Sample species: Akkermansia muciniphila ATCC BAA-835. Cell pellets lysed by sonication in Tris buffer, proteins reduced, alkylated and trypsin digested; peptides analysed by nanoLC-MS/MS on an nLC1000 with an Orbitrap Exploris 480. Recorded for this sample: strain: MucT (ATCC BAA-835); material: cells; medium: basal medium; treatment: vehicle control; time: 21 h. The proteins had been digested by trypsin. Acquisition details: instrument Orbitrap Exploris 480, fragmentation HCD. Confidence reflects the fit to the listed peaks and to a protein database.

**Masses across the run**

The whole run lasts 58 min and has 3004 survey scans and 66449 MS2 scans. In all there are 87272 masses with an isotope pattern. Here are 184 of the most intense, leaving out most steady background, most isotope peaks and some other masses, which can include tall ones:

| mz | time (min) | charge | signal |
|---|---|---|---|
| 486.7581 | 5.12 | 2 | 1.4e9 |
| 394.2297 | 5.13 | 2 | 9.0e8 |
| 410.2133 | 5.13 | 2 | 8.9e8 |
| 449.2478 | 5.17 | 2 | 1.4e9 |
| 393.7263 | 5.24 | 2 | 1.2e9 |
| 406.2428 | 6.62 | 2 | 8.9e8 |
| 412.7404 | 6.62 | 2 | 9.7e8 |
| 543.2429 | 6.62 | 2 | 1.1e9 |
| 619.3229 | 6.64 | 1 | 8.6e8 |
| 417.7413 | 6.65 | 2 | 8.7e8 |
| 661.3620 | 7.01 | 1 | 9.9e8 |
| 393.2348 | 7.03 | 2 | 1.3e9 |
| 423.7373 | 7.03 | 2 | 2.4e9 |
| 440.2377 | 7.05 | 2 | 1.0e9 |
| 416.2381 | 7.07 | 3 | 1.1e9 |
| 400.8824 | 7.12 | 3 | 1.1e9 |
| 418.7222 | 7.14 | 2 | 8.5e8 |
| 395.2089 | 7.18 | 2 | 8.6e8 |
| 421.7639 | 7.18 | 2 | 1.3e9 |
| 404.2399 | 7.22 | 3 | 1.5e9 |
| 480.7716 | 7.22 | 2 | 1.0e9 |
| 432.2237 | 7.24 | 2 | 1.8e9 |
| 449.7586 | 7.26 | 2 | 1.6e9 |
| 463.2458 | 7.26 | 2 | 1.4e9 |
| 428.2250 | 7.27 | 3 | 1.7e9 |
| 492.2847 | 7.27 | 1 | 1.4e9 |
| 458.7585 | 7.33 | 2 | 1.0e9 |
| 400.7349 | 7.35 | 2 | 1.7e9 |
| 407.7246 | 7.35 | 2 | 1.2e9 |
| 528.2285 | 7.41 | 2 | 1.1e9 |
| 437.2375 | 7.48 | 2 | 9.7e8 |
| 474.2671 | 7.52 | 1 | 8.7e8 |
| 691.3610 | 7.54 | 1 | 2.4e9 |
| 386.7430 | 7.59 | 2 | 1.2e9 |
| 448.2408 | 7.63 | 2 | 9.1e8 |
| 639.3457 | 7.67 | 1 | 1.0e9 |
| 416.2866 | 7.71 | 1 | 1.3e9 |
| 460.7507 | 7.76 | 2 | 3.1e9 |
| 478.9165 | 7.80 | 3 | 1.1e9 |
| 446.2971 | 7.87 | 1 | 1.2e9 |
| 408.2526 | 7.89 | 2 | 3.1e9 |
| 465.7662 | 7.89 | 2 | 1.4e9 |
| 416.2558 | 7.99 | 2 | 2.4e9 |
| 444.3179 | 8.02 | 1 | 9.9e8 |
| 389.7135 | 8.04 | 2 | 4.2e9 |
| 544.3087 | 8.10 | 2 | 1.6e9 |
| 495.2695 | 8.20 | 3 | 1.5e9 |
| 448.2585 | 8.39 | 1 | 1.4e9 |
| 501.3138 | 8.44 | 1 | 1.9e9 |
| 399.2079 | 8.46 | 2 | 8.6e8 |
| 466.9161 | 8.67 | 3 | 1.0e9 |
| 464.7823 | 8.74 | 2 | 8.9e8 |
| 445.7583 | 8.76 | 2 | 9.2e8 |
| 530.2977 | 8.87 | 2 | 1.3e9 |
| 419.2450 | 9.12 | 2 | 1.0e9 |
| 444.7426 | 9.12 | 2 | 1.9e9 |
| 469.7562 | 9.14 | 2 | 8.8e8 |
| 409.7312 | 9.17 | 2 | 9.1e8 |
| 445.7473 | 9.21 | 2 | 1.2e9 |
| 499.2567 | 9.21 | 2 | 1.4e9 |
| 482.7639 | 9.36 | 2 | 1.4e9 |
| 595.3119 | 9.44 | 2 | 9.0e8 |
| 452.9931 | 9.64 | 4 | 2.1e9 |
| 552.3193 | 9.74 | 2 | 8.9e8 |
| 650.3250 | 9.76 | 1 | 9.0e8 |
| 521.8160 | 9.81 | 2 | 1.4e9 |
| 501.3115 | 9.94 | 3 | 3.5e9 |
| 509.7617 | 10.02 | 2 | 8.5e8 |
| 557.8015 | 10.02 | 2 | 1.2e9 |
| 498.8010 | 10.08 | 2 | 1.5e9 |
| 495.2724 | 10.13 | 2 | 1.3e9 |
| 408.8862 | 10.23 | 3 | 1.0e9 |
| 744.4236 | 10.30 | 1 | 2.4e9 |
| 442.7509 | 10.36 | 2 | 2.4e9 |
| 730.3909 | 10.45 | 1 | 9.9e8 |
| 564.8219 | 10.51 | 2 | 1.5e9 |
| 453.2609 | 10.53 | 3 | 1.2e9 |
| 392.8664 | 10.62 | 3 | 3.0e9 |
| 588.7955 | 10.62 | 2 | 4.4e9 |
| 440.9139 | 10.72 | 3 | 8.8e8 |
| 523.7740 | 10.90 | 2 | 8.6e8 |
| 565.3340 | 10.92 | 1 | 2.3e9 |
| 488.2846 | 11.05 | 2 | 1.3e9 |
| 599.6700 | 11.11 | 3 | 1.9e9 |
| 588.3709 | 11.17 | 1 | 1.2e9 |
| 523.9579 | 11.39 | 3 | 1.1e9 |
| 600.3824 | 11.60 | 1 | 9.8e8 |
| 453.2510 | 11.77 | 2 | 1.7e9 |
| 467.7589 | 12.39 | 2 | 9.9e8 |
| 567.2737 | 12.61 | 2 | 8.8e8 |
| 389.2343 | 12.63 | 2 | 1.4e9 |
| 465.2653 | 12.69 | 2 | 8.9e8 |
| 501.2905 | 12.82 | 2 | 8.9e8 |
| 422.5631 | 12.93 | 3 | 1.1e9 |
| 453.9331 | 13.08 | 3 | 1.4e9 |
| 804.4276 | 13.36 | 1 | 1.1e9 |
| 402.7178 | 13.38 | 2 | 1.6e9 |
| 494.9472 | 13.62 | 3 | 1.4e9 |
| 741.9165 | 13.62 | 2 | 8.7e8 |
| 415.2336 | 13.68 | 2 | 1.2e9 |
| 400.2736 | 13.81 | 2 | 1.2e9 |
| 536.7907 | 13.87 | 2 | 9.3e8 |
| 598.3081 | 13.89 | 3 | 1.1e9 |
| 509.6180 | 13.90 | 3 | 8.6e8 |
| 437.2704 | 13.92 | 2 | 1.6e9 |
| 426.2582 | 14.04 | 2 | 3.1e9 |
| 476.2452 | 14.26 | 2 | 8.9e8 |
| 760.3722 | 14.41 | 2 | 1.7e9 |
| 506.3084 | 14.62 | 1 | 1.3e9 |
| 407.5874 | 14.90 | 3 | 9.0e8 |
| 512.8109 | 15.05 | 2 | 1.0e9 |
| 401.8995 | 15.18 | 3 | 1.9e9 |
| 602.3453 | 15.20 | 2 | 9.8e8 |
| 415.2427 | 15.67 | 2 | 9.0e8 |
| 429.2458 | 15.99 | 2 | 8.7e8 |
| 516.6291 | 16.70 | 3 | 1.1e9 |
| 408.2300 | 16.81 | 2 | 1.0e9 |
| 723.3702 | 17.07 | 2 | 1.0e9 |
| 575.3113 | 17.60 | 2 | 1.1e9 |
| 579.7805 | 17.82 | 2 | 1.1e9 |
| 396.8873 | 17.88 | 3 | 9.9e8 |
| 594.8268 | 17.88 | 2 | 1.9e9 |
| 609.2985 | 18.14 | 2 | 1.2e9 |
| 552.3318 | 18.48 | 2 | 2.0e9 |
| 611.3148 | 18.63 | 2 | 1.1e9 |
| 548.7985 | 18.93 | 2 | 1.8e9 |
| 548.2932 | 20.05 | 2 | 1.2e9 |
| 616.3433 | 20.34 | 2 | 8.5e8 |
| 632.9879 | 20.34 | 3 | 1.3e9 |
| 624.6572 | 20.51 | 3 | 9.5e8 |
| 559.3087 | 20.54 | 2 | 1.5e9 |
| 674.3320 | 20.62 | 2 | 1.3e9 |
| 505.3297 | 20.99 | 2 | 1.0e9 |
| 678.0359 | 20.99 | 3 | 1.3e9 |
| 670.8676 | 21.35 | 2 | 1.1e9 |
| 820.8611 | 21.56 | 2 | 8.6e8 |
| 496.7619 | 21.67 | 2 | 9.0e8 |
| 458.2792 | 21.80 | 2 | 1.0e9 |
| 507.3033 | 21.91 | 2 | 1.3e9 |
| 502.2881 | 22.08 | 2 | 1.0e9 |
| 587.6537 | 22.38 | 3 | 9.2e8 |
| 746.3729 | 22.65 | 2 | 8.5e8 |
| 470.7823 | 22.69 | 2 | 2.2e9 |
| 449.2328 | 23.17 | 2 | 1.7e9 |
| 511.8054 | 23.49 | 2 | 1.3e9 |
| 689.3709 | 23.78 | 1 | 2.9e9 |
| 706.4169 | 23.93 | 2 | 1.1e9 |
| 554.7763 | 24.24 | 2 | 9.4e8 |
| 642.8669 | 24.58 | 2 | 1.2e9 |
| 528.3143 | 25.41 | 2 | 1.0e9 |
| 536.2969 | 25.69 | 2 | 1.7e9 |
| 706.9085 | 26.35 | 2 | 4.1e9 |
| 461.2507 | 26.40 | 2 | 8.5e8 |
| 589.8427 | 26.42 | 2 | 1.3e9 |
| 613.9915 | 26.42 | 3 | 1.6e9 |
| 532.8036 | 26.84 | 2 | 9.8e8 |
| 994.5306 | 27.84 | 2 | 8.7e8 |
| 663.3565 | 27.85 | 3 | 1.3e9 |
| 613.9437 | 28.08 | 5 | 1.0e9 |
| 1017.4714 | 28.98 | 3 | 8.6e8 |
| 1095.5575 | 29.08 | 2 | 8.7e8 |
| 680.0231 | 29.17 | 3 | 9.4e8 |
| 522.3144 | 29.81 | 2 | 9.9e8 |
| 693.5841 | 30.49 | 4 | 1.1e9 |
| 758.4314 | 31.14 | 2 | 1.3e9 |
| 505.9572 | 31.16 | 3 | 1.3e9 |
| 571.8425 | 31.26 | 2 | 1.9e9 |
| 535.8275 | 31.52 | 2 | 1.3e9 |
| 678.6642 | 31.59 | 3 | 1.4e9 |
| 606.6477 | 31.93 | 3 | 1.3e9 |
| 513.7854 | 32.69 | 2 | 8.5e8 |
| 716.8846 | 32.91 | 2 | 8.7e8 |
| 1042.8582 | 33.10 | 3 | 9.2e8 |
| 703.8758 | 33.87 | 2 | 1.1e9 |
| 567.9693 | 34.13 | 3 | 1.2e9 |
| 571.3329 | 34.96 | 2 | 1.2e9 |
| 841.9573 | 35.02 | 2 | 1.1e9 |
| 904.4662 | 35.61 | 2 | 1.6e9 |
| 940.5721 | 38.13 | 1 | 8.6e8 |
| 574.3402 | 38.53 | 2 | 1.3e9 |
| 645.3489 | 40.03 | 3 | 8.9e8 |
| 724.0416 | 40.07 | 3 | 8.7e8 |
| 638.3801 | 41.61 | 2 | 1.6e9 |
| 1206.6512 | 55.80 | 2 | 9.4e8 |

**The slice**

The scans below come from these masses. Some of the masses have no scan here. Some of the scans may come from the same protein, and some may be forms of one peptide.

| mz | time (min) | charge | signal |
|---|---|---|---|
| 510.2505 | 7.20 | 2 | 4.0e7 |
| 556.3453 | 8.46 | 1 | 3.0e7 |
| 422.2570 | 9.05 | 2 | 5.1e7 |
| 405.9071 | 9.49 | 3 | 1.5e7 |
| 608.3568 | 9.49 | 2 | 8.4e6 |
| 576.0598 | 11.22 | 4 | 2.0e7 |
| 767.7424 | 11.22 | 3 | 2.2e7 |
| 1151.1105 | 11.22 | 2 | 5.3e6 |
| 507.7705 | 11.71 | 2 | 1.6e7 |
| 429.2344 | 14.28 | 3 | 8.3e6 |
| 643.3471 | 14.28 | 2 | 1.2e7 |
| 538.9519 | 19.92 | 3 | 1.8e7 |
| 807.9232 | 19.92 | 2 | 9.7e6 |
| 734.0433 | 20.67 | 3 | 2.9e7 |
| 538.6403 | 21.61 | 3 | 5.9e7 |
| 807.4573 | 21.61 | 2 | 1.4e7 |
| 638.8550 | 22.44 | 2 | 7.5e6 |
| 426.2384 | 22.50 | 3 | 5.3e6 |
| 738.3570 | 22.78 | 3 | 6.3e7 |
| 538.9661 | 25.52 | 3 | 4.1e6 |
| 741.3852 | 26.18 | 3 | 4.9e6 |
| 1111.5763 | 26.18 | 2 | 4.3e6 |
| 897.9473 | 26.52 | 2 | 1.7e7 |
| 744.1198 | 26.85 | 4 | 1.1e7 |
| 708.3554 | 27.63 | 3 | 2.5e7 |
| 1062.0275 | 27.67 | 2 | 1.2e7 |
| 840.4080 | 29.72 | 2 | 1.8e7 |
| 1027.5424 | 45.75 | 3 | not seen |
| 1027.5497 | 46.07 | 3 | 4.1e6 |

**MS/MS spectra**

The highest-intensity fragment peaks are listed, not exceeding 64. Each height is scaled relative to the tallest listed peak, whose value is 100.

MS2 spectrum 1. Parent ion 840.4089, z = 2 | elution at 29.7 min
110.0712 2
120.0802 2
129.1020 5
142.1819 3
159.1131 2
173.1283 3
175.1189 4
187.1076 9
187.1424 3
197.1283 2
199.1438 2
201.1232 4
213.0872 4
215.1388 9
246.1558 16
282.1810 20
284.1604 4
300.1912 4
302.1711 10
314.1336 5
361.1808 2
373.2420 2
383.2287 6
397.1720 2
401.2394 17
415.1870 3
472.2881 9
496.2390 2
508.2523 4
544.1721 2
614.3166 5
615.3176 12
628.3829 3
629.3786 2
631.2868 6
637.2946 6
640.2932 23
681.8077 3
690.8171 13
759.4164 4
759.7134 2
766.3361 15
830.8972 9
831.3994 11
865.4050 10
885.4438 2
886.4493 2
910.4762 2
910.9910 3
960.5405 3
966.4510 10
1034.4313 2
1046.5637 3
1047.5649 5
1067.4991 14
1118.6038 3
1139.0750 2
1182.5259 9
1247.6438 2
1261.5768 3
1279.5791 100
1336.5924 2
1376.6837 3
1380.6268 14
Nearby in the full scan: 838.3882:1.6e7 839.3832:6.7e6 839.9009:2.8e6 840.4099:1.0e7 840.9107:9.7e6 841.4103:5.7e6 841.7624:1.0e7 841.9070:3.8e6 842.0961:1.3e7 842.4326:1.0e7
Leading candidate: VSITPDTTVEEFDAR
ID confidence: very strong, 99%
From: Band 7 protein (Amuc_1175, B2URB5)
Peak labels: y1 175.1189; y2 246.1558; y3 361.1808; y4 508.2523; y5 637.2946; y6 766.3361; y7 865.4050; y8 966.4510; y9 1067.4991; y10 1182.5259; y11 1279.5791; y11++ 640.2932; y12 1380.6268; y12++ 690.8171; b2 187.1076; b3 300.1912; b4 401.2394; y11-H2O 1261.5768; y11-H2O++ 631.2868; y12-H2O++ 681.8077; b3-H2O 282.1810; b4-H2O 383.2287; a2 159.1131; a4 373.2420; precursor-H2O++ 831.3994; int(SI-CO) 173.1283; int(IT-CO) 187.1424; int(IT-H2O) 197.1283; int(SI) 201.1232; int(PD) 213.0872; int(IT) 215.1388; int(SIT-H2O) 284.1604; int(SIT) 302.1711; int(TPD) 314.1336; imm F 120.0802

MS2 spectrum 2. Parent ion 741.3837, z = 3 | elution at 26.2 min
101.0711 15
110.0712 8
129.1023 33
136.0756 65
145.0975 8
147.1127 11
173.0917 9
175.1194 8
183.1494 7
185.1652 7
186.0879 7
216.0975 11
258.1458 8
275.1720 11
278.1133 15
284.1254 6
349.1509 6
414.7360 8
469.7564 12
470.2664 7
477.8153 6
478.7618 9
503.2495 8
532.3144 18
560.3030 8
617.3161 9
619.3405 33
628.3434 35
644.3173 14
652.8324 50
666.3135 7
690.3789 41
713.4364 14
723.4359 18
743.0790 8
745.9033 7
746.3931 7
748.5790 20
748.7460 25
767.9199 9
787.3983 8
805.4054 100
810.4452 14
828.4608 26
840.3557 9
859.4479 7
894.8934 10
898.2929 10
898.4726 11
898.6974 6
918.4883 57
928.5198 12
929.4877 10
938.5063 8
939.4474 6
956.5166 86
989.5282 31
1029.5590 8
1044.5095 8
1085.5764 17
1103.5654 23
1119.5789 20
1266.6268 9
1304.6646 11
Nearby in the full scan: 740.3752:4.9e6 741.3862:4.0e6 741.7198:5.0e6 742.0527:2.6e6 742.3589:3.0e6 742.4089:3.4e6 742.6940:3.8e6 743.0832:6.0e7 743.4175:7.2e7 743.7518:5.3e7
Leading candidate: TAVRAELSQYNALDASGSLQK
ID confidence: very strong, 99%
From: Band 7 protein (Amuc_1175, B2URB5)
Peak labels: y1 147.1127; y2 275.1720; y5 532.3144; y6 619.3405; y7 690.3789; y8 805.4054; y9 918.4883; y10 989.5282; y11 1103.5654; y12 1266.6268; b2 173.0917; b6 628.3434; b8 828.4608; b8++ 414.7360; b9 956.5166; b9++ 478.7618; b10 1119.5789; b11++ 617.3161; b12 1304.6646; b12++ 652.8324; y1-H2O 129.1023; y2-NH3 258.1458; y8-H2O 787.3983; b8-H2O 810.4452; b9-H2O 938.5063; b9-H2O++ 469.7564; b12-NH3++ 644.3173; a2 145.0975; a9 928.5198; int(NA) 186.0879; int(SQ) 216.0975; int(YN) 278.1133; int(YNA) 349.1509; imm Q 101.0711; imm Y 136.0756

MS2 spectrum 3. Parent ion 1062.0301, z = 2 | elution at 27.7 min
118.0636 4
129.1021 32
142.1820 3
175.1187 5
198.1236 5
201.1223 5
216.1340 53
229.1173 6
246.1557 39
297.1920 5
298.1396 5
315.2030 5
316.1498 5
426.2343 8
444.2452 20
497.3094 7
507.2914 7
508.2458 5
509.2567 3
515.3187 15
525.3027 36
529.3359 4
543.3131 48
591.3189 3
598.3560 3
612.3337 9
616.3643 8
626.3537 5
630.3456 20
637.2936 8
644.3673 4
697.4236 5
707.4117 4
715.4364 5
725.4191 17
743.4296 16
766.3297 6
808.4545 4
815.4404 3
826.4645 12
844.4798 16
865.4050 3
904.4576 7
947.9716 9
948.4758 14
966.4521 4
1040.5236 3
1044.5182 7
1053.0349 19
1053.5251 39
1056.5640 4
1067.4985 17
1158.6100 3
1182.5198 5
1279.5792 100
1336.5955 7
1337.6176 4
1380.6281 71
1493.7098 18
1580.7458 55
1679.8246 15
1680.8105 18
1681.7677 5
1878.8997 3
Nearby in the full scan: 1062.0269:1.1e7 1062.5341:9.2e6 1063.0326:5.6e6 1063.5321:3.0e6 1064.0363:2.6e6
Compared with scan 1, the neutral mass is about 443.24 Da heavier. Shared peaks include that scan's y5, y6, y7, y8, y9, y10, y11 and y12. Moved by the same mass: scan 1's b2 to 630.3456 (b6 here), b3 to 743.4296 (b7 here), b4 to 844.4798 (b8 here).
Leading candidate: EVSKVSITPDTTVEEFDAR
ID confidence: very strong, 99%
From: Band 7 protein (Amuc_1175, B2URB5)
Peak labels: y1 175.1187; y2 246.1557; y4 508.2458; y5 637.2936; y6 766.3297; y7 865.4050; y8 966.4521; y9 1067.4985; y10 1182.5198; y11 1279.5792; y12 1380.6281; y13 1493.7098; y14 1580.7458; y15 1679.8246; y16++ 904.4576; y17++ 947.9716; b2 229.1173; b3 316.1498; b4 444.2452; b5 543.3131; b6 630.3456; b7 743.4296; b8 844.4798; b10 1056.5640; b3-H2O 298.1396; b4-H2O 426.2343; b5-H2O 525.3027; b6-H2O 612.3337; b7-H2O 725.4191; b8-H2O 826.4645; a2 201.1223; a5 515.3187; a7 715.4364; int(SK-H2O) 198.1236; int(SK) 216.1340; int(VSK-H2O) 297.1920; int(VSK) 315.2030; y17++ iso1 948.4758

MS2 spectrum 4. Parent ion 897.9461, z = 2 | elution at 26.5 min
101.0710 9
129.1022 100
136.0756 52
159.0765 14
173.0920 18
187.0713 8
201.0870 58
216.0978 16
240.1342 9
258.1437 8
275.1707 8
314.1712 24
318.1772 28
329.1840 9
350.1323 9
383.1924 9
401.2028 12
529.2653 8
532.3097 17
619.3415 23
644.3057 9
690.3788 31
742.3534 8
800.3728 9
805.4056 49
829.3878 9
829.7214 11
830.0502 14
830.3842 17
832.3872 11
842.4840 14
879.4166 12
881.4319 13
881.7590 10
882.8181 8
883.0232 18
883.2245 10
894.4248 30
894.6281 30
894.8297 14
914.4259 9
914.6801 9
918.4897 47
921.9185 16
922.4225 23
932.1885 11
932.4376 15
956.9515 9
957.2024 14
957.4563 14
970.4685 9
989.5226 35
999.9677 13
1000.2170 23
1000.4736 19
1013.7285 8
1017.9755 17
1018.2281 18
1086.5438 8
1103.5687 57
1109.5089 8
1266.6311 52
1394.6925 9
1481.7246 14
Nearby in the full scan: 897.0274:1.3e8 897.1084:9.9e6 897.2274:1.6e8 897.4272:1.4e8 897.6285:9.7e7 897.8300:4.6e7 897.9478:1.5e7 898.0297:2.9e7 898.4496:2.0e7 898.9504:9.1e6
Compared with scan 2, the neutral mass is about 427.25 Da lighter. Shared peaks include that scan's y5, y6, y7, y8, y9, y10, y11 and y12. Shifted by that mass: scan 2's b6 to 201.0870 (b2 here), b8 to 401.2028 (b4 here), b9 to 529.2653 (b5 here).
Leading candidate: AELSQYNALDASGSLQK
ID confidence: very strong, 99%
From: Band 7 protein (Amuc_1175, B2URB5)
Peak labels: y2 275.1707; y5 532.3097; y6 619.3415; y7 690.3788; y8 805.4056; y9 918.4897; y10 989.5226; y11 1103.5687; y12 1266.6311; y13 1394.6925; y14 1481.7246; b2 201.0870; b3 314.1712; b4 401.2028; b5 529.2653; y1-H2O 129.1022; y2-NH3 258.1437; y11-NH3 1086.5438; b4-H2O 383.1924; a2 173.0920; int(AS) 159.0765; int(DA) 187.0713; int(SQ) 216.0978; int(LSQ) 329.1840; imm Q 101.0710; imm Y 136.0756

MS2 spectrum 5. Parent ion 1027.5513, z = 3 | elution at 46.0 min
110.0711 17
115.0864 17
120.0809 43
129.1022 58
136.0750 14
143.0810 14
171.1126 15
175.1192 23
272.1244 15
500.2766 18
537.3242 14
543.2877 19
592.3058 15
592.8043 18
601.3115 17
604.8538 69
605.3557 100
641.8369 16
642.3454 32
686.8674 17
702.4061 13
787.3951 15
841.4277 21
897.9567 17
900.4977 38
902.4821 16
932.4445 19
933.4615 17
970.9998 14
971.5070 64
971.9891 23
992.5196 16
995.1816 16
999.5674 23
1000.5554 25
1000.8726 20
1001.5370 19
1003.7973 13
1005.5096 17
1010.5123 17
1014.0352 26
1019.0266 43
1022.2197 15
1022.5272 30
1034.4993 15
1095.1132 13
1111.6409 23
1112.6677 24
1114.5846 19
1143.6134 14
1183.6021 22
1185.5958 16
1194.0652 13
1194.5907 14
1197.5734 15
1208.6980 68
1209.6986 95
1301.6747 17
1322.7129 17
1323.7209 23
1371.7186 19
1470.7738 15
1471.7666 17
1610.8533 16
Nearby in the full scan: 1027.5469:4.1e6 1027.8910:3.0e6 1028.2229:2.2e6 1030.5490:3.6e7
Leading candidate: RLDGTPFIVDSVAVGETN(deam)PPQAIIESVVR
ID confidence: strong, 85%
Other candidates: RLDGTPFIVDSVAVGETNPPQAIIESVVR at M+1 [very weak, 5%]
From: Band 7 protein (Amuc_1175, B2URB5)
Peak labels for the first candidate: y1 175.1192; y6 702.4061; y10 1111.6409; y11 1208.6980; y11++ 604.8538; y12 1323.7209; y15 1610.8533; b5 543.2877; b7 787.3951; b8 900.4977; b9 999.5674; b9++ 500.2766; b10 1114.5846; b11++ 601.3115; b13 1371.7186; b14 1470.7738; b11-H2O 1183.6021; b11-H2O++ 592.3058; b11-NH3++ 592.8043; b12-H2O++ 641.8369; b12-NH3++ 642.3454; imm F 120.0809; y11++ iso1 605.3557; y11 iso1 1209.6986; b14 iso1 1471.7666

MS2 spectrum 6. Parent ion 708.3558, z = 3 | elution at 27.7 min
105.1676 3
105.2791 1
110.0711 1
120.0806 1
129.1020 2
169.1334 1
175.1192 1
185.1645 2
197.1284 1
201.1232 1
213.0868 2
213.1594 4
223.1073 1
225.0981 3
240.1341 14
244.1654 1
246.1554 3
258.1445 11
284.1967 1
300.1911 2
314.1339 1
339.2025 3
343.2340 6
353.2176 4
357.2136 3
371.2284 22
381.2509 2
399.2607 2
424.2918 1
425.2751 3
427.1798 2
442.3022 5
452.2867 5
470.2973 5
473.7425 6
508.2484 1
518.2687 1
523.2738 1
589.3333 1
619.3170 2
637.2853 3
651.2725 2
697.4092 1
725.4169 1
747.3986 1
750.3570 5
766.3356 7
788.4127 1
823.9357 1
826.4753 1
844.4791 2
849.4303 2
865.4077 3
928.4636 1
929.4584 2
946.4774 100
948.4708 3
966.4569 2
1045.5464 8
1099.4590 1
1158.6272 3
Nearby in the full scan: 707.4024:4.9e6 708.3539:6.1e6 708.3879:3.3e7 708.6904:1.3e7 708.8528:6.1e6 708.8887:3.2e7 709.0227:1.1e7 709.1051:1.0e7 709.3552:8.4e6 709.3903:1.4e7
The same neutral mass as scan 3, at another charge and at about the same time. Recurring here: scan 3's b8, y1, y2, y4, y5, y6, y7 and y8.
Leading candidate: EVSKVSITPDTTVEEFDAR
ID confidence: strong, 90%
From: Band 7 protein (Amuc_1175, B2URB5)
Peak labels: y1 175.1192; y2 246.1554; y4 508.2484; y5 637.2853; y6 766.3356; y7 865.4077; y8 966.4569; b8 844.4791; b7-H2O 725.4169; b8-H2O 826.4753; a2 201.1232; imm F 120.0806
Likely interfering peptide: ASVLVPVMTTGANR (2+), giving b3 258.1445; b4 371.2284; b5 470.2973; y5 518.2687; y6 619.3170; y7 750.3570; y8 849.4303; y9 946.4774; y10 1045.5464; y11 1158.6272

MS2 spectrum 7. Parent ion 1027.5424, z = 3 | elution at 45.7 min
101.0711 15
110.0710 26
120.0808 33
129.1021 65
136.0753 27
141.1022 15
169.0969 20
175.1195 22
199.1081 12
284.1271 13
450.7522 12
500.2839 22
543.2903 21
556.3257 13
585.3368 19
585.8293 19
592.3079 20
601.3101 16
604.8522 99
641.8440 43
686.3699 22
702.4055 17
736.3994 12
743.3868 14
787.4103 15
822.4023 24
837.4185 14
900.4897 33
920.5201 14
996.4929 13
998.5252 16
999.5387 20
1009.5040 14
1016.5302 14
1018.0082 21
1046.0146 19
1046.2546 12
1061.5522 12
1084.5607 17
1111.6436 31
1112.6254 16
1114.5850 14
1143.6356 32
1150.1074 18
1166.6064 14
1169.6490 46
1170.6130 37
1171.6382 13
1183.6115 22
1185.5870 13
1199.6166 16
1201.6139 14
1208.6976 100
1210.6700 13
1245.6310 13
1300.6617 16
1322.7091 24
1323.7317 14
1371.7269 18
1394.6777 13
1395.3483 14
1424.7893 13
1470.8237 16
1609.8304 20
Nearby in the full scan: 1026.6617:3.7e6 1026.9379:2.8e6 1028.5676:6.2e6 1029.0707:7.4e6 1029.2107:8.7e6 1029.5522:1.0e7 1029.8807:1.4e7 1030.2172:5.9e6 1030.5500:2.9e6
The same precursor as scan 5 and at about the same time. The peaks in common include that scan's b11++, b13, y1, y6, y10, y11, y11++ and y12.
Leading candidate: RLDGTPFIVDSVAVGETN(deam)PPQAIIESVVR
ID confidence: strong, 95%
From: Band 7 protein (Amuc_1175, B2URB5)
Peak labels: y1 175.1195; y6 702.4055; y10 1111.6436; y10++ 556.3257; y11 1208.6976; y11++ 604.8522; y12 1323.7317; y13 1424.7893; b5 543.2903; b7 787.4103; b8 900.4897; b8++ 450.7522; b9++ 500.2839; b10 1114.5850; b11 1201.6139; b11++ 601.3101; b13 1371.7269; b13++ 686.3699; b14 1470.8237; b11-H2O 1183.6115; b11-H2O++ 592.3079; b12-H2O++ 641.8440; int(TP) 199.1081; imm Q 101.0711; imm F 120.0808

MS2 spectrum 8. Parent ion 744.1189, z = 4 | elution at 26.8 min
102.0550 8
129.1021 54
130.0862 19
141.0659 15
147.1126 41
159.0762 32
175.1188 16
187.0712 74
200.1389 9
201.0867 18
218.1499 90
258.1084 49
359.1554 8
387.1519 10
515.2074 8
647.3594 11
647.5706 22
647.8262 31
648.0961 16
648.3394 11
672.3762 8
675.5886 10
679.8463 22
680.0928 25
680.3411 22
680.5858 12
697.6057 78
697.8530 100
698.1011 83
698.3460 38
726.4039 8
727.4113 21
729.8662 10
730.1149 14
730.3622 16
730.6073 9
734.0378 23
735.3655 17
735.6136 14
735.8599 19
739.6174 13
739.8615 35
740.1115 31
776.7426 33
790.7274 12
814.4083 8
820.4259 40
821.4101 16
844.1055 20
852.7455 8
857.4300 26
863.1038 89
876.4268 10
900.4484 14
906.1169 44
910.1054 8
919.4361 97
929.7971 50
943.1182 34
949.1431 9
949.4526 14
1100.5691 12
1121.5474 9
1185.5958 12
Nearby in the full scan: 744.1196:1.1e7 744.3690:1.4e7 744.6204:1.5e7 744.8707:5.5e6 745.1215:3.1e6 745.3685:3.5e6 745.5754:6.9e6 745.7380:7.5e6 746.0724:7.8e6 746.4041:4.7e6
Leading candidate: GEAEGAMKMEIARQEVNANLARGEAEAK
ID confidence: strong, 90%
From: Band 7 protein (Amuc_1175, B2URB5)
Peak labels: y1 147.1126; y2 218.1499; y18+++ 647.3594; y20++ 1100.5691; y20+++ 734.0378; y21+++ 776.7426; y22+++ 820.4259; y23+++ 844.1055; y24+++ 863.1038; y25+++ 906.1169; y25++++ 679.8463; y26+++ 929.7971; y26++++ 697.6057; y27++++ 729.8662; b2 187.0712; b3 258.1084; b4 387.1519; b6 515.2074; b22++ 1185.5958; b22+++ 790.7274; b24+++ 852.7455; b25+++ 876.4268; b26+++ 919.4361; b27+++ 943.1182; y1-H2O 129.1021; y1-NH3 130.0862; y2-H2O 200.1389; y8-NH3 814.4083; b18-H2O++ 949.4526; a2 159.0762; a4 359.1554; precursor-H2O++++ 739.6174; precursor-NH3++++ 739.8615; int(EA) 201.0867; imm E 102.0550; y25++++ iso1 680.0928; y25++++ iso2 680.3411; y25++++ iso3 680.5858; y26++++ iso1 697.8530; y26++++ iso2 698.1011; y26++++ iso3 698.3460; y27++++ iso1 730.1149; y27++++ iso2 730.3622; y27++++ iso3 730.6073; precursor-NH3++++ iso1 740.1115

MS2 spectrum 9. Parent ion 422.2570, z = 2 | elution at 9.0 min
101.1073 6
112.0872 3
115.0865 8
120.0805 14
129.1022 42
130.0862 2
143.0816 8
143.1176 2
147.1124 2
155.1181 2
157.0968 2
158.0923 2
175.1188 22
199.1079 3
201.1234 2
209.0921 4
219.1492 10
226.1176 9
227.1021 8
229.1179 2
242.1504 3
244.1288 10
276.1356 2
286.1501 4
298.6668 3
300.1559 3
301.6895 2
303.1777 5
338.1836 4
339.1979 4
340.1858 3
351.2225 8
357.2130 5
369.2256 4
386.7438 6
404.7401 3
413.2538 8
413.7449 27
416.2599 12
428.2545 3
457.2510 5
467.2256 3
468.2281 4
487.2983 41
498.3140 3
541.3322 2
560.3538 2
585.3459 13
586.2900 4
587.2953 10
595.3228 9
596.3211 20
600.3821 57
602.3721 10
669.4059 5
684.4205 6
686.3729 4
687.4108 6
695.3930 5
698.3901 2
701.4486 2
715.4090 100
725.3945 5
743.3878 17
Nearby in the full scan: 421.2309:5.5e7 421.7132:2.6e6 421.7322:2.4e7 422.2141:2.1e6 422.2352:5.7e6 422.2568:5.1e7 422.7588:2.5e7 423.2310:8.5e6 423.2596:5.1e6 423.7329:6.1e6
Leading candidate: KDIAIQR
ID confidence: very strong, 99%
From: Band 7 protein (Amuc_1175, B2URB5)
Peak labels: y1 175.1188; y2 303.1777; y3 416.2599; y4 487.2983; y5 600.3821; y6 715.4090; b2 244.1288; b3 357.2130; b4 428.2545; b5 541.3322; y1-NH3 158.0923; y2-NH3 286.1501; b2-H2O 226.1176; b2-NH3 227.1021; b3-NH3 340.1858; a1 101.1073; precursor-H2O++ 413.2538; precursor-NH3++ 413.7449; int(DI-CO) 201.1234; int(DI) 229.1179; int(IQ) 242.1504; int(DIA) 300.1559; imm R-NH3 112.0872

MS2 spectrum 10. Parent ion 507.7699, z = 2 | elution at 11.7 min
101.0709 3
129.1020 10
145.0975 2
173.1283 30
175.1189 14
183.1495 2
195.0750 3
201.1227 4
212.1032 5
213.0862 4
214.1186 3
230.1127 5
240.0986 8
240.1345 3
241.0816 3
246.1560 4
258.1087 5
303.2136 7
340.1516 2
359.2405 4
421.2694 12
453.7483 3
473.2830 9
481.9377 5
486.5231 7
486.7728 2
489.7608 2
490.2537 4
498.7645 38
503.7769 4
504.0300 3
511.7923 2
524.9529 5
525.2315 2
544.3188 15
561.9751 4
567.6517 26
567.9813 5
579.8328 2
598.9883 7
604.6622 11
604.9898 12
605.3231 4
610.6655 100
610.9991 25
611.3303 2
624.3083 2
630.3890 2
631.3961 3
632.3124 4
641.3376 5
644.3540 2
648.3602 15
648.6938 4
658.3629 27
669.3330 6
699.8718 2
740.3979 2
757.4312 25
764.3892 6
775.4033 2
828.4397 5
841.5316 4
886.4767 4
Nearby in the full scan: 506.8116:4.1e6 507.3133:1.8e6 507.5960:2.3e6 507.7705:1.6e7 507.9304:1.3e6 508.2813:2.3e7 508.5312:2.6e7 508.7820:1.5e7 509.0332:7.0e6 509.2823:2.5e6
Leading candidate: QEVNANLAR
ID confidence: very strong, 99%
From: Band 7 protein (Amuc_1175, B2URB5)
Peak labels: y1 175.1189; y2 246.1560; y3 359.2405; y4 473.2830; y5 544.3188; y6 658.3629; y7 757.4312; y8 886.4767; b2 258.1087; y6-NH3 641.3376; y7-NH3 740.3979; b2-H2O 240.0986; b2-NH3 241.0816; b3-NH3 340.1516; b5-NH3 525.2315; a1 101.0709; a2 230.1127; precursor-H2O++ 498.7645

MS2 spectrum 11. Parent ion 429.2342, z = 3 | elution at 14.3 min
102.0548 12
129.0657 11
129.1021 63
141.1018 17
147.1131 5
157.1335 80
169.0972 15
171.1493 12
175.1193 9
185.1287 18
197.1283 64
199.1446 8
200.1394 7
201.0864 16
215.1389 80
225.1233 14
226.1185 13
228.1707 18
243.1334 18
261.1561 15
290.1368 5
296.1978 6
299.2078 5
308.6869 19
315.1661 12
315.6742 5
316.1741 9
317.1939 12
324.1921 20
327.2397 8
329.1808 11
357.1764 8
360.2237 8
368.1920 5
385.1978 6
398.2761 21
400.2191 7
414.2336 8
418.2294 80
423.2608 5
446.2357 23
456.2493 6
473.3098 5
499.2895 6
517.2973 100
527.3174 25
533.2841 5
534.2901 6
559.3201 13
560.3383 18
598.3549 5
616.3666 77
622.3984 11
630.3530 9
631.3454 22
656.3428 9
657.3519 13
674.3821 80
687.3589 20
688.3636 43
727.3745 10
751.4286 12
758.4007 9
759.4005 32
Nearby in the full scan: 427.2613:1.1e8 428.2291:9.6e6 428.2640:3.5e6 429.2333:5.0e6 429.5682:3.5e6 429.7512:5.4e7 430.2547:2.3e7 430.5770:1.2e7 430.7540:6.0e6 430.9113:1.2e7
Leading candidate: GKAQAEAALEAAR
ID confidence: strong, 90%
From: Band 7 protein (Amuc_1175, B2URB5)
Peak labels: y1 175.1193; y3 317.1939; y4 446.2357; y5 559.3201; y6 630.3530; b7 656.3428; b8 727.3745; b2-NH3 169.0972; b4-NH3 368.1920; imm E 102.0548
Likely interfering peptide: AINSLVNK (2+), giving y1 147.1131; b2 185.1287; y2 261.1561; y3 360.2237; y4 473.3098; b5 499.2895; y5 560.3383; b6 598.3549; y6 674.3821

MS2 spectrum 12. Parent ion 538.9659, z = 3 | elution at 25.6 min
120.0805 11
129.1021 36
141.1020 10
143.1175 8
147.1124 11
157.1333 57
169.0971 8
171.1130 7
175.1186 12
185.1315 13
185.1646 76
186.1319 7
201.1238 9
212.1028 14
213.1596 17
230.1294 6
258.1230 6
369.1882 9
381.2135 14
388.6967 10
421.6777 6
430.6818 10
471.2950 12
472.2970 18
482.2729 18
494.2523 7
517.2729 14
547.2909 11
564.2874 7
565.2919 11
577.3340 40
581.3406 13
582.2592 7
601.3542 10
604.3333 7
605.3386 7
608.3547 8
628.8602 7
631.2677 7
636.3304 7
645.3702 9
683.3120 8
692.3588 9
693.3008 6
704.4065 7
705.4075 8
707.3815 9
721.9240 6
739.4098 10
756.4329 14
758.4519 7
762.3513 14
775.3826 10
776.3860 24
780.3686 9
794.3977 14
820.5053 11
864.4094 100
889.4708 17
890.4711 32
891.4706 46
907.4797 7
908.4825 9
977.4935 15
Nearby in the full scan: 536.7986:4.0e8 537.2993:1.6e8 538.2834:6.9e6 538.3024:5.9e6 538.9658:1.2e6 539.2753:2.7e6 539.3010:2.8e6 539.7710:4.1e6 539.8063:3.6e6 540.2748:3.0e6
Leading candidate: N(deam)GGAILGKDKLPISCK
ID confidence: very weak, 35%
Other candidates: AVGPYSLVTQQPLGGK [very weak, 5%]
Another sequence also explains some of the peaks.
From: Band 7 protein (Amuc_1175, B2URB5), if the peptide is right
Peak labels for the first candidate: y1 147.1124; y5 547.2909; y11++ 601.3542; y14++ 721.9240; y1-H2O 129.1021

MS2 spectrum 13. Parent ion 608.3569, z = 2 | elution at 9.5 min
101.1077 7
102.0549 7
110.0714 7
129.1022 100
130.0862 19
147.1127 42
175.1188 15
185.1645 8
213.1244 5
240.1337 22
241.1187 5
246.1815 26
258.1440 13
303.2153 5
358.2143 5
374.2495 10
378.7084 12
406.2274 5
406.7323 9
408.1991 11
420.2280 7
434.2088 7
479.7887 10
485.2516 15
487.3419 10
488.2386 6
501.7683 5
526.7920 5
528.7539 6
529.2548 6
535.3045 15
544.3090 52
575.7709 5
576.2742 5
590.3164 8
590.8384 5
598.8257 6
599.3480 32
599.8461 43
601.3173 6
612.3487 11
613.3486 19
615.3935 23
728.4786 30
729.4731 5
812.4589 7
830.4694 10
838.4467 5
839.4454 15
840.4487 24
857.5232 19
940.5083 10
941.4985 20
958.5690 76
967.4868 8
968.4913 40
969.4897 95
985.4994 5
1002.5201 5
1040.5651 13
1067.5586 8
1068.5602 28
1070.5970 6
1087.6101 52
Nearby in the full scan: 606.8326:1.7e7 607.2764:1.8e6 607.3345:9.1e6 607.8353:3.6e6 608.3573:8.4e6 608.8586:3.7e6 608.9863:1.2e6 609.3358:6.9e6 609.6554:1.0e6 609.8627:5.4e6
Leading candidate: KETELQIARK
ID confidence: very strong, 99%
From: Band 7 protein (Amuc_1175, B2URB5)
Peak labels: y1 147.1127; y2 303.2153; y3 374.2495; y4 487.3419; y5 615.3935; y6 728.4786; y7 857.5232; y8 958.5690; y8++ 479.7887; y9 1087.6101; y9++ 544.3090; b2 258.1440; b4 488.2386; b5 601.3173; b9++ 535.3045; y1-H2O 129.1022; y1-NH3 130.0862; y9-NH3 1070.5970; b2-H2O 240.1337; b2-NH3 241.1187; b9-NH3++ 526.7920; a1 101.1077; precursor-H2O++ 599.3480; precursor-NH3++ 599.8461; imm E 102.0549

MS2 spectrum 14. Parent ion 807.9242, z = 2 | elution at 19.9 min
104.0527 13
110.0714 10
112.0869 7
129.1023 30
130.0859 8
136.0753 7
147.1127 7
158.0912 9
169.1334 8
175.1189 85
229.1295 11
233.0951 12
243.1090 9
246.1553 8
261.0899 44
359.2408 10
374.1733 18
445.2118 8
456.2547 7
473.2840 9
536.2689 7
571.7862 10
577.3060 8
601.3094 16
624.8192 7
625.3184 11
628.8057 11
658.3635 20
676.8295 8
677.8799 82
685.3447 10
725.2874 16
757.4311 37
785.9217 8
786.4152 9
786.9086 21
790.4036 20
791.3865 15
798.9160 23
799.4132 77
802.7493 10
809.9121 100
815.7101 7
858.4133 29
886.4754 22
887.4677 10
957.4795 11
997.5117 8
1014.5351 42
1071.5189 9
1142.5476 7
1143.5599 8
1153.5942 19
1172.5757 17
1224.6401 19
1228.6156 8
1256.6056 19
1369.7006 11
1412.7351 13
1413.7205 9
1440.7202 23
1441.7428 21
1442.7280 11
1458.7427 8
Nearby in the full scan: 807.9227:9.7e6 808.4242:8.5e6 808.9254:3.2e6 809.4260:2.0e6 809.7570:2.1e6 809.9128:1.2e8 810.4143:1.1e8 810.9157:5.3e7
Against scan 10, this peptide measures about 600.31 Da heavier. Recurring here: that scan's y1, y2, y3, y4, y6, y7 and y8. Moved by the same mass: scan 10's b2 to 858.4133 (b7 here).
Leading candidate: MEIARQEVNANLAR
ID confidence: very strong, 99%
From: Band 7 protein (Amuc_1175, B2URB5)
Peak labels: y1 175.1189; y2 246.1553; y3 359.2408; y4 473.2840; y6 658.3635; y7 757.4311; y8 886.4754; y9 1014.5351; y12++ 677.8799; b2 261.0899; b3 374.1733; b4 445.2118; b5 601.3094; b7 858.4133; b8 957.4795; b9 1071.5189; b9++ 536.2689; b10 1142.5476; b10++ 571.7862; b11 1256.6056; b11++ 628.8057; b12 1369.7006; b12++ 685.3447; b13 1440.7202; y1-NH3 158.0912; y2-NH3 229.1295; y4-NH3 456.2547; y9-NH3 997.5117; y10-NH3 1153.5942; y10-NH3++ 577.3060; y11-NH3 1224.6401; b12-NH3++ 676.8295; a2 233.0951; a11 1228.6156; a13 1412.7351; precursor-H2O++ 798.9160; precursor-NH3++ 799.4132; imm M 104.0527; imm R-NH3 112.0869; b10 iso1 1143.5599

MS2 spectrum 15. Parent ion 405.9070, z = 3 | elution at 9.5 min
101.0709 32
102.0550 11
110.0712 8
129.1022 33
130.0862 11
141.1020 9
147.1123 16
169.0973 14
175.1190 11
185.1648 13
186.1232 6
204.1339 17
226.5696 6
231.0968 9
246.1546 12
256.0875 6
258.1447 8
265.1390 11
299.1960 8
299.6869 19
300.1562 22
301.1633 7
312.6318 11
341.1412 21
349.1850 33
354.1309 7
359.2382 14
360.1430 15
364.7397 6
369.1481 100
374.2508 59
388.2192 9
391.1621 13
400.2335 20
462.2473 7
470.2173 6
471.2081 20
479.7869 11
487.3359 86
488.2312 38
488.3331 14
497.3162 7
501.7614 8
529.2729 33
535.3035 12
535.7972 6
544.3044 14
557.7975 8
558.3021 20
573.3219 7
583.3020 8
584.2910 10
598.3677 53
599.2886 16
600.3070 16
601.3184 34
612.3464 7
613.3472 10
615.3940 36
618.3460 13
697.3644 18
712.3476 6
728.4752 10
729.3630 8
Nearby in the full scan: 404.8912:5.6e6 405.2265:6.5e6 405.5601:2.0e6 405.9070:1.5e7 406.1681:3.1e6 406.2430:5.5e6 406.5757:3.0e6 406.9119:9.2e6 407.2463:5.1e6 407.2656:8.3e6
The same neutral mass as scan 13, at another charge and at about the same time. Shared peaks include scan 13's b9++, y1, y3, y4, y5, y6, y8++ and y9++.
Leading candidate: KETELQIARK
ID confidence: very strong, 99%
From: Band 7 protein (Amuc_1175, B2URB5)
Peak labels: y1 147.1123; y3 374.2508; y4 487.3359; y5 615.3940; y6 728.4752; y6++ 364.7397; y8++ 479.7869; y9++ 544.3044; b2 258.1447; b4 488.2312; b5 601.3184; b5++ 301.1633; b9++ 535.3035; y1-H2O 129.1022; y1-NH3 130.0862; y5-NH3 598.3677; y5-NH3++ 299.6869; y9-NH3++ 535.7972; b4-NH3 471.2081; b5-H2O 583.3020; b5-NH3 584.2910; b6-NH3 712.3476; a5 573.3219; precursor-NH3+++ 400.2335; int(ET) 231.0968; imm Q 101.0709; imm E 102.0550

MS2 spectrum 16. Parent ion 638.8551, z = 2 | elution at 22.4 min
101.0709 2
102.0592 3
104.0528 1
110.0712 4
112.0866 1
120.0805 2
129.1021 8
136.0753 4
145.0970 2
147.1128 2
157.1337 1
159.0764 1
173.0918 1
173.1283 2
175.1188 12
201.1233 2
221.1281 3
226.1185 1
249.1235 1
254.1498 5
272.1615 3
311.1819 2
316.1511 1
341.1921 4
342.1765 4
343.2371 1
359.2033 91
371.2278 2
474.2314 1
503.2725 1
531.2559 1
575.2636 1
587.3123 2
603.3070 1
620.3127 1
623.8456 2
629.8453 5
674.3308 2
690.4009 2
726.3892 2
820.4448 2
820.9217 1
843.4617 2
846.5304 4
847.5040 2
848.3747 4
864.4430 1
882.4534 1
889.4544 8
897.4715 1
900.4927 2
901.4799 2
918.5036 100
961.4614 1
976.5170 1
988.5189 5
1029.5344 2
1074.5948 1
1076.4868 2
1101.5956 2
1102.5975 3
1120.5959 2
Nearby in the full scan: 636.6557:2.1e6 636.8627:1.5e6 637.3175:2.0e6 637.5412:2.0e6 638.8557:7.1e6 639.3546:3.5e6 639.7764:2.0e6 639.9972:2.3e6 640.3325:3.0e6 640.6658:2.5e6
Leading candidate: ASLVYRLDPSR
ID confidence: very strong, 99%
From: Band 7 protein (Amuc_1175, B2URB5)
Peak labels: y1 175.1188; y3 359.2033; y4 474.2314; y5 587.3123; y8++ 503.2725; b2 159.0764; b3 272.1615; b4 371.2278; b6 690.4009; b8 918.5036; b10 1102.5975; y3-H2O 341.1921; y3-NH3 342.1765; y6-NH3 726.3892; y7-NH3 889.4544; y8-NH3 988.5189; y9-NH3 1101.5956; b3-H2O 254.1498; b8-H2O 900.4927; b8-NH3 901.4799; a10 1074.5948; precursor-H2O++ 629.8453; int(SL-CO) 173.1283; int(SL) 201.1233; imm R-NH3 112.0866; imm Y 136.0753

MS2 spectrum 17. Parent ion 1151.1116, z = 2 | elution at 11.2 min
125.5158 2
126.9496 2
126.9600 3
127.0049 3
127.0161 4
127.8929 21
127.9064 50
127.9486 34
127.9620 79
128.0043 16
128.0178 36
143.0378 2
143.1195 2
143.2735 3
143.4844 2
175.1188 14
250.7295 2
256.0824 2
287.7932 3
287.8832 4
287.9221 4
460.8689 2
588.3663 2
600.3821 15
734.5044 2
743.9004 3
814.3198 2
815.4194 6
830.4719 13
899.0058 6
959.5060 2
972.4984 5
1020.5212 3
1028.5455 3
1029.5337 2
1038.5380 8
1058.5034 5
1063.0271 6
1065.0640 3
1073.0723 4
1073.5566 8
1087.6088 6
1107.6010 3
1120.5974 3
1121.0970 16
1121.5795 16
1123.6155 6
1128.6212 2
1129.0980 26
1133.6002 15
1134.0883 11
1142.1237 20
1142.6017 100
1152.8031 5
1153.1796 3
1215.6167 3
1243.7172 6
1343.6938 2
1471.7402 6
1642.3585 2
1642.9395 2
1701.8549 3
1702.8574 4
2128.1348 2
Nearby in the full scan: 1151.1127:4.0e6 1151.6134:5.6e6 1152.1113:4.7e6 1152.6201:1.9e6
Leading candidate: KVQTTQENERKETELQIAR
ID confidence: strong, 90%
From: Band 7 protein (Amuc_1175, B2URB5)
Peak labels: y1 175.1188; y5 600.3821; y7 830.4719; y8 959.5060; y9 1087.6088; y10 1243.7172; y12++ 743.9004; b7 815.4194; b9 1058.5034; b12 1471.7402; b14 1701.8549; b17++ 1028.5455; precursor-H2O++ 1142.1237; precursor-NH3++ 1142.6017; b14 iso1 1702.8574

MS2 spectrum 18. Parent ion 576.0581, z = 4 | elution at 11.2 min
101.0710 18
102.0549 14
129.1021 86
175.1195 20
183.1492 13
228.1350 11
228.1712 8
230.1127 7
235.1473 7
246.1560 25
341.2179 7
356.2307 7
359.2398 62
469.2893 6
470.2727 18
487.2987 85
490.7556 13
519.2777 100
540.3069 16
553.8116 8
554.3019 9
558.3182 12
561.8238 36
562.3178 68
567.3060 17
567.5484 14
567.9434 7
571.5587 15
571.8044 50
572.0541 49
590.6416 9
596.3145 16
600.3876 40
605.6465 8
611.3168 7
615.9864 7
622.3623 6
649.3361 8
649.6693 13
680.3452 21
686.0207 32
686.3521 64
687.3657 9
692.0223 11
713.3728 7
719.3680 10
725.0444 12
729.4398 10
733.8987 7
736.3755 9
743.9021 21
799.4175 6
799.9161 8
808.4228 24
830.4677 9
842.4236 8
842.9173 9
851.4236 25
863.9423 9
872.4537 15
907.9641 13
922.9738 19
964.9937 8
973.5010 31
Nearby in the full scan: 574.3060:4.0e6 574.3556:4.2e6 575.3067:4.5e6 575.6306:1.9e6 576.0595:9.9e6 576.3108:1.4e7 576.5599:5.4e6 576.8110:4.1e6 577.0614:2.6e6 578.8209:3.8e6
Same neutral mass as scan 17, at another charge and at about the same time. Shared peaks include that scan's y1, y5, y7 and y12++.
Leading candidate: KVQTTQENERKETELQIAR
ID confidence: very strong, 99%
From: Band 7 protein (Amuc_1175, B2URB5)
Peak labels: y1 175.1195; y2 246.1560; y3 359.2398; y4 487.2987; y5 600.3876; y7 830.4677; y10++ 622.3623; y12++ 743.9021; y13++ 808.4228; y14++ 872.4537; y15++ 922.9738; y16++ 973.5010; y16+++ 649.3361; y17+++ 692.0223; y18+++ 725.0444; b2 228.1712; b3 356.2307; b5 558.3182; b12++ 736.3755; b14++ 851.4236; b15++ 907.9641; b15+++ 605.6465; b17+++ 686.0207; y4-H2O 469.2893; y4-NH3 470.2727; y13-H2O++ 799.4175; y13-NH3++ 799.9161; y14-NH3++ 863.9423; y16-NH3++ 964.9937; b5-H2O 540.3069; b14-H2O++ 842.4236; b14-NH3++ 842.9173; precursor-H2O++++ 571.5587; precursor-NH3++++ 571.8044; int(VQ) 228.1350; int(QT) 230.1127; imm Q 101.0710; imm E 102.0549; precursor-NH3++++ iso1 572.0541; y16+++ iso1 649.6693; b17+++ iso1 686.3521

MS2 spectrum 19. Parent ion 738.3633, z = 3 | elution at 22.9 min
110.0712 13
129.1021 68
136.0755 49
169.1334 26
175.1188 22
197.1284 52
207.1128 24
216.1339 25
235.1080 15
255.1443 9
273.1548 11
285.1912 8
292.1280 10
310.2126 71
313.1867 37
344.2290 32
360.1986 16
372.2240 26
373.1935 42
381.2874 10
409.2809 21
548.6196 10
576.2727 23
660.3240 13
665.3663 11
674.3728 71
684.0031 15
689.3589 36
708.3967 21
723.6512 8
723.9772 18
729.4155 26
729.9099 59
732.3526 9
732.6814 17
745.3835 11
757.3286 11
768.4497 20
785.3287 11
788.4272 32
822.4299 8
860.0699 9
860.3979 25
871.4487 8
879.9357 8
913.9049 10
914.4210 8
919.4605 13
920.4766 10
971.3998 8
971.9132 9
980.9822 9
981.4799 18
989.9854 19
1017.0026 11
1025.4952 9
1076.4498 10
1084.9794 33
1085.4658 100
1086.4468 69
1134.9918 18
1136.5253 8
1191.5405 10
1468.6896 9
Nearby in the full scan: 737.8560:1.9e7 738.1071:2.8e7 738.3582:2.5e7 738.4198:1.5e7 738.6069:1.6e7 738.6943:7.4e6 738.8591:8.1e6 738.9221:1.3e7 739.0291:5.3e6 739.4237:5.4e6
Leading candidate: YAGYDNFVGRPLDGYHGRR
ID confidence: strong, 90%
From: D-alanyl-D-alanine dipeptidase (Amuc_1627, B2UM03)
Peak labels: y1 175.1188; y6 745.3835; y6++ 373.1935; y7 860.3979; y14++ 822.4299; y15++ 879.9357; y17++ 989.9854; y17+++ 660.3240; y18++ 1025.4952; y18+++ 684.0031; b2 235.1080; b3 292.1280; b13 1468.6896; y17-H2O++ 980.9822; y17-NH3++ 981.4799; y18-NH3++ 1017.0026; a2 207.1128; precursor-H2O+++ 732.3526; precursor-NH3+++ 732.6814; imm H 110.0712; imm Y 136.0755

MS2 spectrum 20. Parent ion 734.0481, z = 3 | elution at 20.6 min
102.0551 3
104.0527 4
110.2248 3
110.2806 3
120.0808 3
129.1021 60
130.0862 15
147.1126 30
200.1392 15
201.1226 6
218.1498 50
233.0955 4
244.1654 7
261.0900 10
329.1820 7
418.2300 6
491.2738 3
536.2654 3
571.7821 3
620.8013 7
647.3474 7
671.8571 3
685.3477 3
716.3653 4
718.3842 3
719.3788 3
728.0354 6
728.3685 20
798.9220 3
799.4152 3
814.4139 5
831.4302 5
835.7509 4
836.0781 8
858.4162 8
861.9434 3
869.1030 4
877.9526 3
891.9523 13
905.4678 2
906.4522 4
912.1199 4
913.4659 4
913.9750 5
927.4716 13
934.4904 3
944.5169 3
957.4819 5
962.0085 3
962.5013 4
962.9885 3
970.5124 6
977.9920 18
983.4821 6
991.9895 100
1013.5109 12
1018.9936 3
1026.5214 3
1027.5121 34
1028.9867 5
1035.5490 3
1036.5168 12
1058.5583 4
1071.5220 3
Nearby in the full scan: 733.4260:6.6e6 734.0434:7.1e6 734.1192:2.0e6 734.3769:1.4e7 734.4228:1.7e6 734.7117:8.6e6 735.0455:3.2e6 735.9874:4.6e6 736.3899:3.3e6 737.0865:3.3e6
Relative to scan 14, this peptide measures about 585.29 Da heavier. Shared peaks include that scan's b2, b7, b8, b9, b9++, b10++ and b12++. Shifted by that mass, divided by the ion's charge: scan 14's y2 to 831.4302 (y8 here), y3 to 944.5169 (y9 here), y4 to 1058.5583 (y10 here), y12++ to 970.5124 (y18++ here).
Leading candidate: MEIARQEVNANLARGEAEAK
ID confidence: strong, 90%
From: Band 7 protein (Amuc_1175, B2URB5)
Peak labels: y1 147.1126; y2 218.1498; y4 418.2300; y8 831.4302; y9 944.5169; y10 1058.5583; y13++ 671.8571; y17++ 913.9750; y18++ 970.5124; y18+++ 647.3474; b2 261.0900; b7 858.4162; b8 957.4819; b9 1071.5220; b9++ 536.2654; b10++ 571.7821; b12++ 685.3477; b14++ 798.9220; b16++ 891.9523; b17++ 927.4716; b18++ 991.9895; b19++ 1027.5121; y1-H2O 129.1021; y1-NH3 130.0862; y2-H2O 200.1392; y2-NH3 201.1226; y3-H2O 329.1820; y17-NH3++ 905.4678; y18-NH3++ 962.0085; y19-NH3++ 1026.5214; b18-NH3++ 983.4821; b19-NH3++ 1018.9936; a2 233.0955; precursor-H2O+++ 728.0354; precursor-NH3+++ 728.3685; imm E 102.0551; imm M 104.0527

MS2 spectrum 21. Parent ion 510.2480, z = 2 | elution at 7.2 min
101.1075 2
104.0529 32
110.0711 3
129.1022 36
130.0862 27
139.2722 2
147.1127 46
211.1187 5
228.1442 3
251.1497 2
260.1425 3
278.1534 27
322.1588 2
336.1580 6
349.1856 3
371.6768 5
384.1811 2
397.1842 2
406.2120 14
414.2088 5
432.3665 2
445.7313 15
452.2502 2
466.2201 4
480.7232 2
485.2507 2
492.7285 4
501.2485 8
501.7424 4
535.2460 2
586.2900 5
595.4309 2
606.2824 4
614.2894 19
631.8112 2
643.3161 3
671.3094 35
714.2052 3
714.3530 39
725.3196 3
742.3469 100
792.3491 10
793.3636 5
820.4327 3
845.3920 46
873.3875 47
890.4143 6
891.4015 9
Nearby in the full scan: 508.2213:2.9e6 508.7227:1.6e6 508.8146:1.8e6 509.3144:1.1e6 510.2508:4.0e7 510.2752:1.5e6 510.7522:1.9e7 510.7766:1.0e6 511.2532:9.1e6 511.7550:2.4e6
Leading candidate: ARGEAEGAMK
ID confidence: strong, 90%
From: Band 7 protein (Amuc_1175, B2URB5)
Peak labels: y1 147.1127; y2 278.1534; y3 349.1856; y4 406.2120; y5 535.2460; y6 606.2824; y8 792.3491; b2 228.1442; b4 414.2088; b5 485.2507; b6 614.2894; b7 671.3094; b7++ 336.1580; b8 742.3469; b8++ 371.6768; b9 873.3875; y1-H2O 129.1022; y1-NH3 130.0862; y2-H2O 260.1425; y9-NH3++ 466.2201; b2-NH3 211.1187; b4-NH3 397.1842; b8-NH3 725.3196; a6 586.2900; a7 643.3161; a8 714.3530; a9 845.3920; precursor-H2O++ 501.2485; precursor-NH3++ 501.7424; imm K 101.1075; imm M 104.0529

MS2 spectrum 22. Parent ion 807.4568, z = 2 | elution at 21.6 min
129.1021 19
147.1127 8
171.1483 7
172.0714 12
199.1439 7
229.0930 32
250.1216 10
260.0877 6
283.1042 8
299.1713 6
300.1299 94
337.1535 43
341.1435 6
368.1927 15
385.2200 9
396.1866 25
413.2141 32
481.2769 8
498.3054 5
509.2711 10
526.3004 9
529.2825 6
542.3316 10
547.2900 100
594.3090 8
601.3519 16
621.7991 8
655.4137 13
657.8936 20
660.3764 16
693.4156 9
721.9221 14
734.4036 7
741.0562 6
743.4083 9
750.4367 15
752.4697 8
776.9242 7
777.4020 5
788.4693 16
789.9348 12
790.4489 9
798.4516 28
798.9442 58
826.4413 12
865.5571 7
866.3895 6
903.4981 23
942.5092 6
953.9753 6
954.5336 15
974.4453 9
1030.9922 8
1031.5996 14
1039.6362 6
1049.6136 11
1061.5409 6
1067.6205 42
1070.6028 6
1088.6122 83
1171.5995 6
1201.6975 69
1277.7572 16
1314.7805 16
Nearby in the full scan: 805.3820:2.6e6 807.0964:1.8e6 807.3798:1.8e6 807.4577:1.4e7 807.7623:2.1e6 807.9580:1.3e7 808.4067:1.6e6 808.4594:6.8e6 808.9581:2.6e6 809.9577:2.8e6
Leading candidate: NGGAILGKDKLPISCK
ID confidence: very strong, 99%
From: Band 7 protein (Amuc_1175, B2URB5)
Peak labels: y1 147.1127; y2 250.1216; y3 337.1535; y5 547.2900; y6 660.3764; y7 788.4693; y8 903.4981; y9 1031.5996; y10 1088.6122; y11 1201.6975; y11++ 601.3519; y12 1314.7805; y12++ 657.8936; y13++ 693.4156; y14++ 721.9221; y15++ 750.4367; b2 172.0714; b3 229.0930; b4 300.1299; b5 413.2141; b6 526.3004; b9 826.4413; b10 954.5336; b11 1067.6205; b13 1277.7572; b15++ 734.4036; y1-H2O 129.1021; y5-H2O 529.2825; y10-H2O 1070.6028; b4-NH3 283.1042; b5-NH3 396.1866; b6-NH3 509.2711; b11-H2O 1049.6136; a5 385.2200; a6 498.3054; precursor-H2O++ 798.4516; precursor-NH3++ 798.9442; int(GGAI) 299.1713

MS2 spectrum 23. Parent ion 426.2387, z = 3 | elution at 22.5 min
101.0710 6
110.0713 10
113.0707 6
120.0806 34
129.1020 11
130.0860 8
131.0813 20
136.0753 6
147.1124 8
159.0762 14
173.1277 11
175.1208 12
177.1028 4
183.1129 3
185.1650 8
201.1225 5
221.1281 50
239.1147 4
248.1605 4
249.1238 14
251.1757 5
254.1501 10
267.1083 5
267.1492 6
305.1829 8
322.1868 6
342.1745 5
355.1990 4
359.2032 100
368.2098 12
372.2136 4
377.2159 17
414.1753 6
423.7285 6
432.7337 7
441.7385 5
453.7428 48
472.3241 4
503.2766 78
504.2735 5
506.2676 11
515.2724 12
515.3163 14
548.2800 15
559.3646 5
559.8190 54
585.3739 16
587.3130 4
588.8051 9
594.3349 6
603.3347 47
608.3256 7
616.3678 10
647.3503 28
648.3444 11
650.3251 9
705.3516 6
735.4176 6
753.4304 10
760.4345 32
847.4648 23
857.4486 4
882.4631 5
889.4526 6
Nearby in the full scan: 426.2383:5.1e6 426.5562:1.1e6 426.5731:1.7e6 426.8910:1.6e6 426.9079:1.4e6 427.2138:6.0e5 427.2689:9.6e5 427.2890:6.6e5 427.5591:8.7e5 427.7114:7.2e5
Same neutral mass as scan 16, in a different charge state and at about the same time. The peaks in common include scan 16's b2, y1, y3, y5 and y8++.
Leading candidate: ASLVYRLDPSR
ID confidence: very strong, 99%
From: Band 7 protein (Amuc_1175, B2URB5)
Peak labels: y1 175.1208; y3 359.2032; y5 587.3130; y6++ 372.2136; y7++ 453.7428; y8++ 503.2766; y9++ 559.8190; y10++ 603.3347; b2 159.0762; y3-NH3 342.1745; y7-NH3 889.4526; y10-H2O++ 594.3349; b3-H2O 254.1501; a2 131.0813; int(SL-CO) 173.1277; int(SL-H2O) 183.1129; int(SL) 201.1225; int(YRLD) 548.2800; imm Y 136.0753
Likely interfering peptide: TFFEHTPIGTK (3+), giving y1 147.1124; y2 248.1605; b2 249.1238; y3 305.1829; y5 515.3163; y6 616.3678; y8 882.4631

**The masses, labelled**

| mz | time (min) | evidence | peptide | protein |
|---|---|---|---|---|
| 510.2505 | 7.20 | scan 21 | ARGEAEGAMK | Band 7 protein (B2URB5) |
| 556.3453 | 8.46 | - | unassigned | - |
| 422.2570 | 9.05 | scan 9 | KDIAIQR | Band 7 protein (B2URB5) |
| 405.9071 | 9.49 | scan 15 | KETELQIARK | Band 7 protein (B2URB5) |
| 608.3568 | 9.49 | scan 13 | KETELQIARK | Band 7 protein (B2URB5) |
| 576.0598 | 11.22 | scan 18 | KVQTTQENERKETELQIAR | Band 7 protein (B2URB5) |
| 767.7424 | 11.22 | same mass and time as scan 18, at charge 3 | KVQTTQENERKETELQIAR | Band 7 protein (B2URB5) |
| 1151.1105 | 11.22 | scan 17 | KVQTTQENERKETELQIAR | Band 7 protein (B2URB5) |
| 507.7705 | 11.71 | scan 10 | QEVNANLAR | Band 7 protein (B2URB5) |
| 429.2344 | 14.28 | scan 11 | GKAQAEAALEAAR | Band 7 protein (B2URB5) |
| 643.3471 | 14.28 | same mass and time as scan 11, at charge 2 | GKAQAEAALEAAR | Band 7 protein (B2URB5) |
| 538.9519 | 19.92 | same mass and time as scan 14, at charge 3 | MEIARQEVNANLAR | Band 7 protein (B2URB5) |
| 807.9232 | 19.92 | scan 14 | MEIARQEVNANLAR | Band 7 protein (B2URB5) |
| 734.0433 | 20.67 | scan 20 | MEIARQEVNANLARGEAEAK | Band 7 protein (B2URB5) |
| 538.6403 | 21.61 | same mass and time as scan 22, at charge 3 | NGGAILGKDKLPISCK | Band 7 protein (B2URB5) |
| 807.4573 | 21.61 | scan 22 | NGGAILGKDKLPISCK | Band 7 protein (B2URB5) |
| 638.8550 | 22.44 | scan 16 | ASLVYRLDPSR | Band 7 protein (B2URB5) |
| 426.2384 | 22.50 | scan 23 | ASLVYRLDPSR | Band 7 protein (B2URB5) |
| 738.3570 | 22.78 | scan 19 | YAGYDNFVGRPLDGYHGRR | D-alanyl-D-alanine dipeptidase (B2UM03) |
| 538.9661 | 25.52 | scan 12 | N(deam)GGAILGKDKLPISCK (only a guess) | Band 7 protein (B2URB5), if the peptide is right |
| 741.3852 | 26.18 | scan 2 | TAVRAELSQYNALDASGSLQK | Band 7 protein (B2URB5) |
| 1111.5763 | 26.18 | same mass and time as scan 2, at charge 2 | TAVRAELSQYNALDASGSLQK | Band 7 protein (B2URB5) |
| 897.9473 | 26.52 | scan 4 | AELSQYNALDASGSLQK | Band 7 protein (B2URB5) |
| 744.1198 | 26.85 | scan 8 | GEAEGAMKMEIARQEVNANLARGEAEAK | Band 7 protein (B2URB5) |
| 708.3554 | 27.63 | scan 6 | EVSKVSITPDTTVEEFDAR | Band 7 protein (B2URB5) |
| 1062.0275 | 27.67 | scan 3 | EVSKVSITPDTTVEEFDAR | Band 7 protein (B2URB5) |
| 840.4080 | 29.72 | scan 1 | VSITPDTTVEEFDAR | Band 7 protein (B2URB5) |
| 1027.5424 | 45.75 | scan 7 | RLDGTPFIVDSVAVGETN(deam)PPQAIIESVVR | Band 7 protein (B2URB5) |
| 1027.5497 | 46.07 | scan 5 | RLDGTPFIVDSVAVGETN(deam)PPQAIIESVVR (modification uncertain) | Band 7 protein (B2URB5) |

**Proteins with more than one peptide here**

- Scans 1, 2, 3, 4, 5, 6, 7, 8, 9, 10, 11, 13, 14, 15, 16, 17, 18, 20, 21, 22 and 23: 16 peptides of Band 7 protein (Amuc_1175, B2URB5). These scans cover residues 72-117, 158-178, 190-274 and 280-292 of its 350 residues. Scan 12 may belong here too.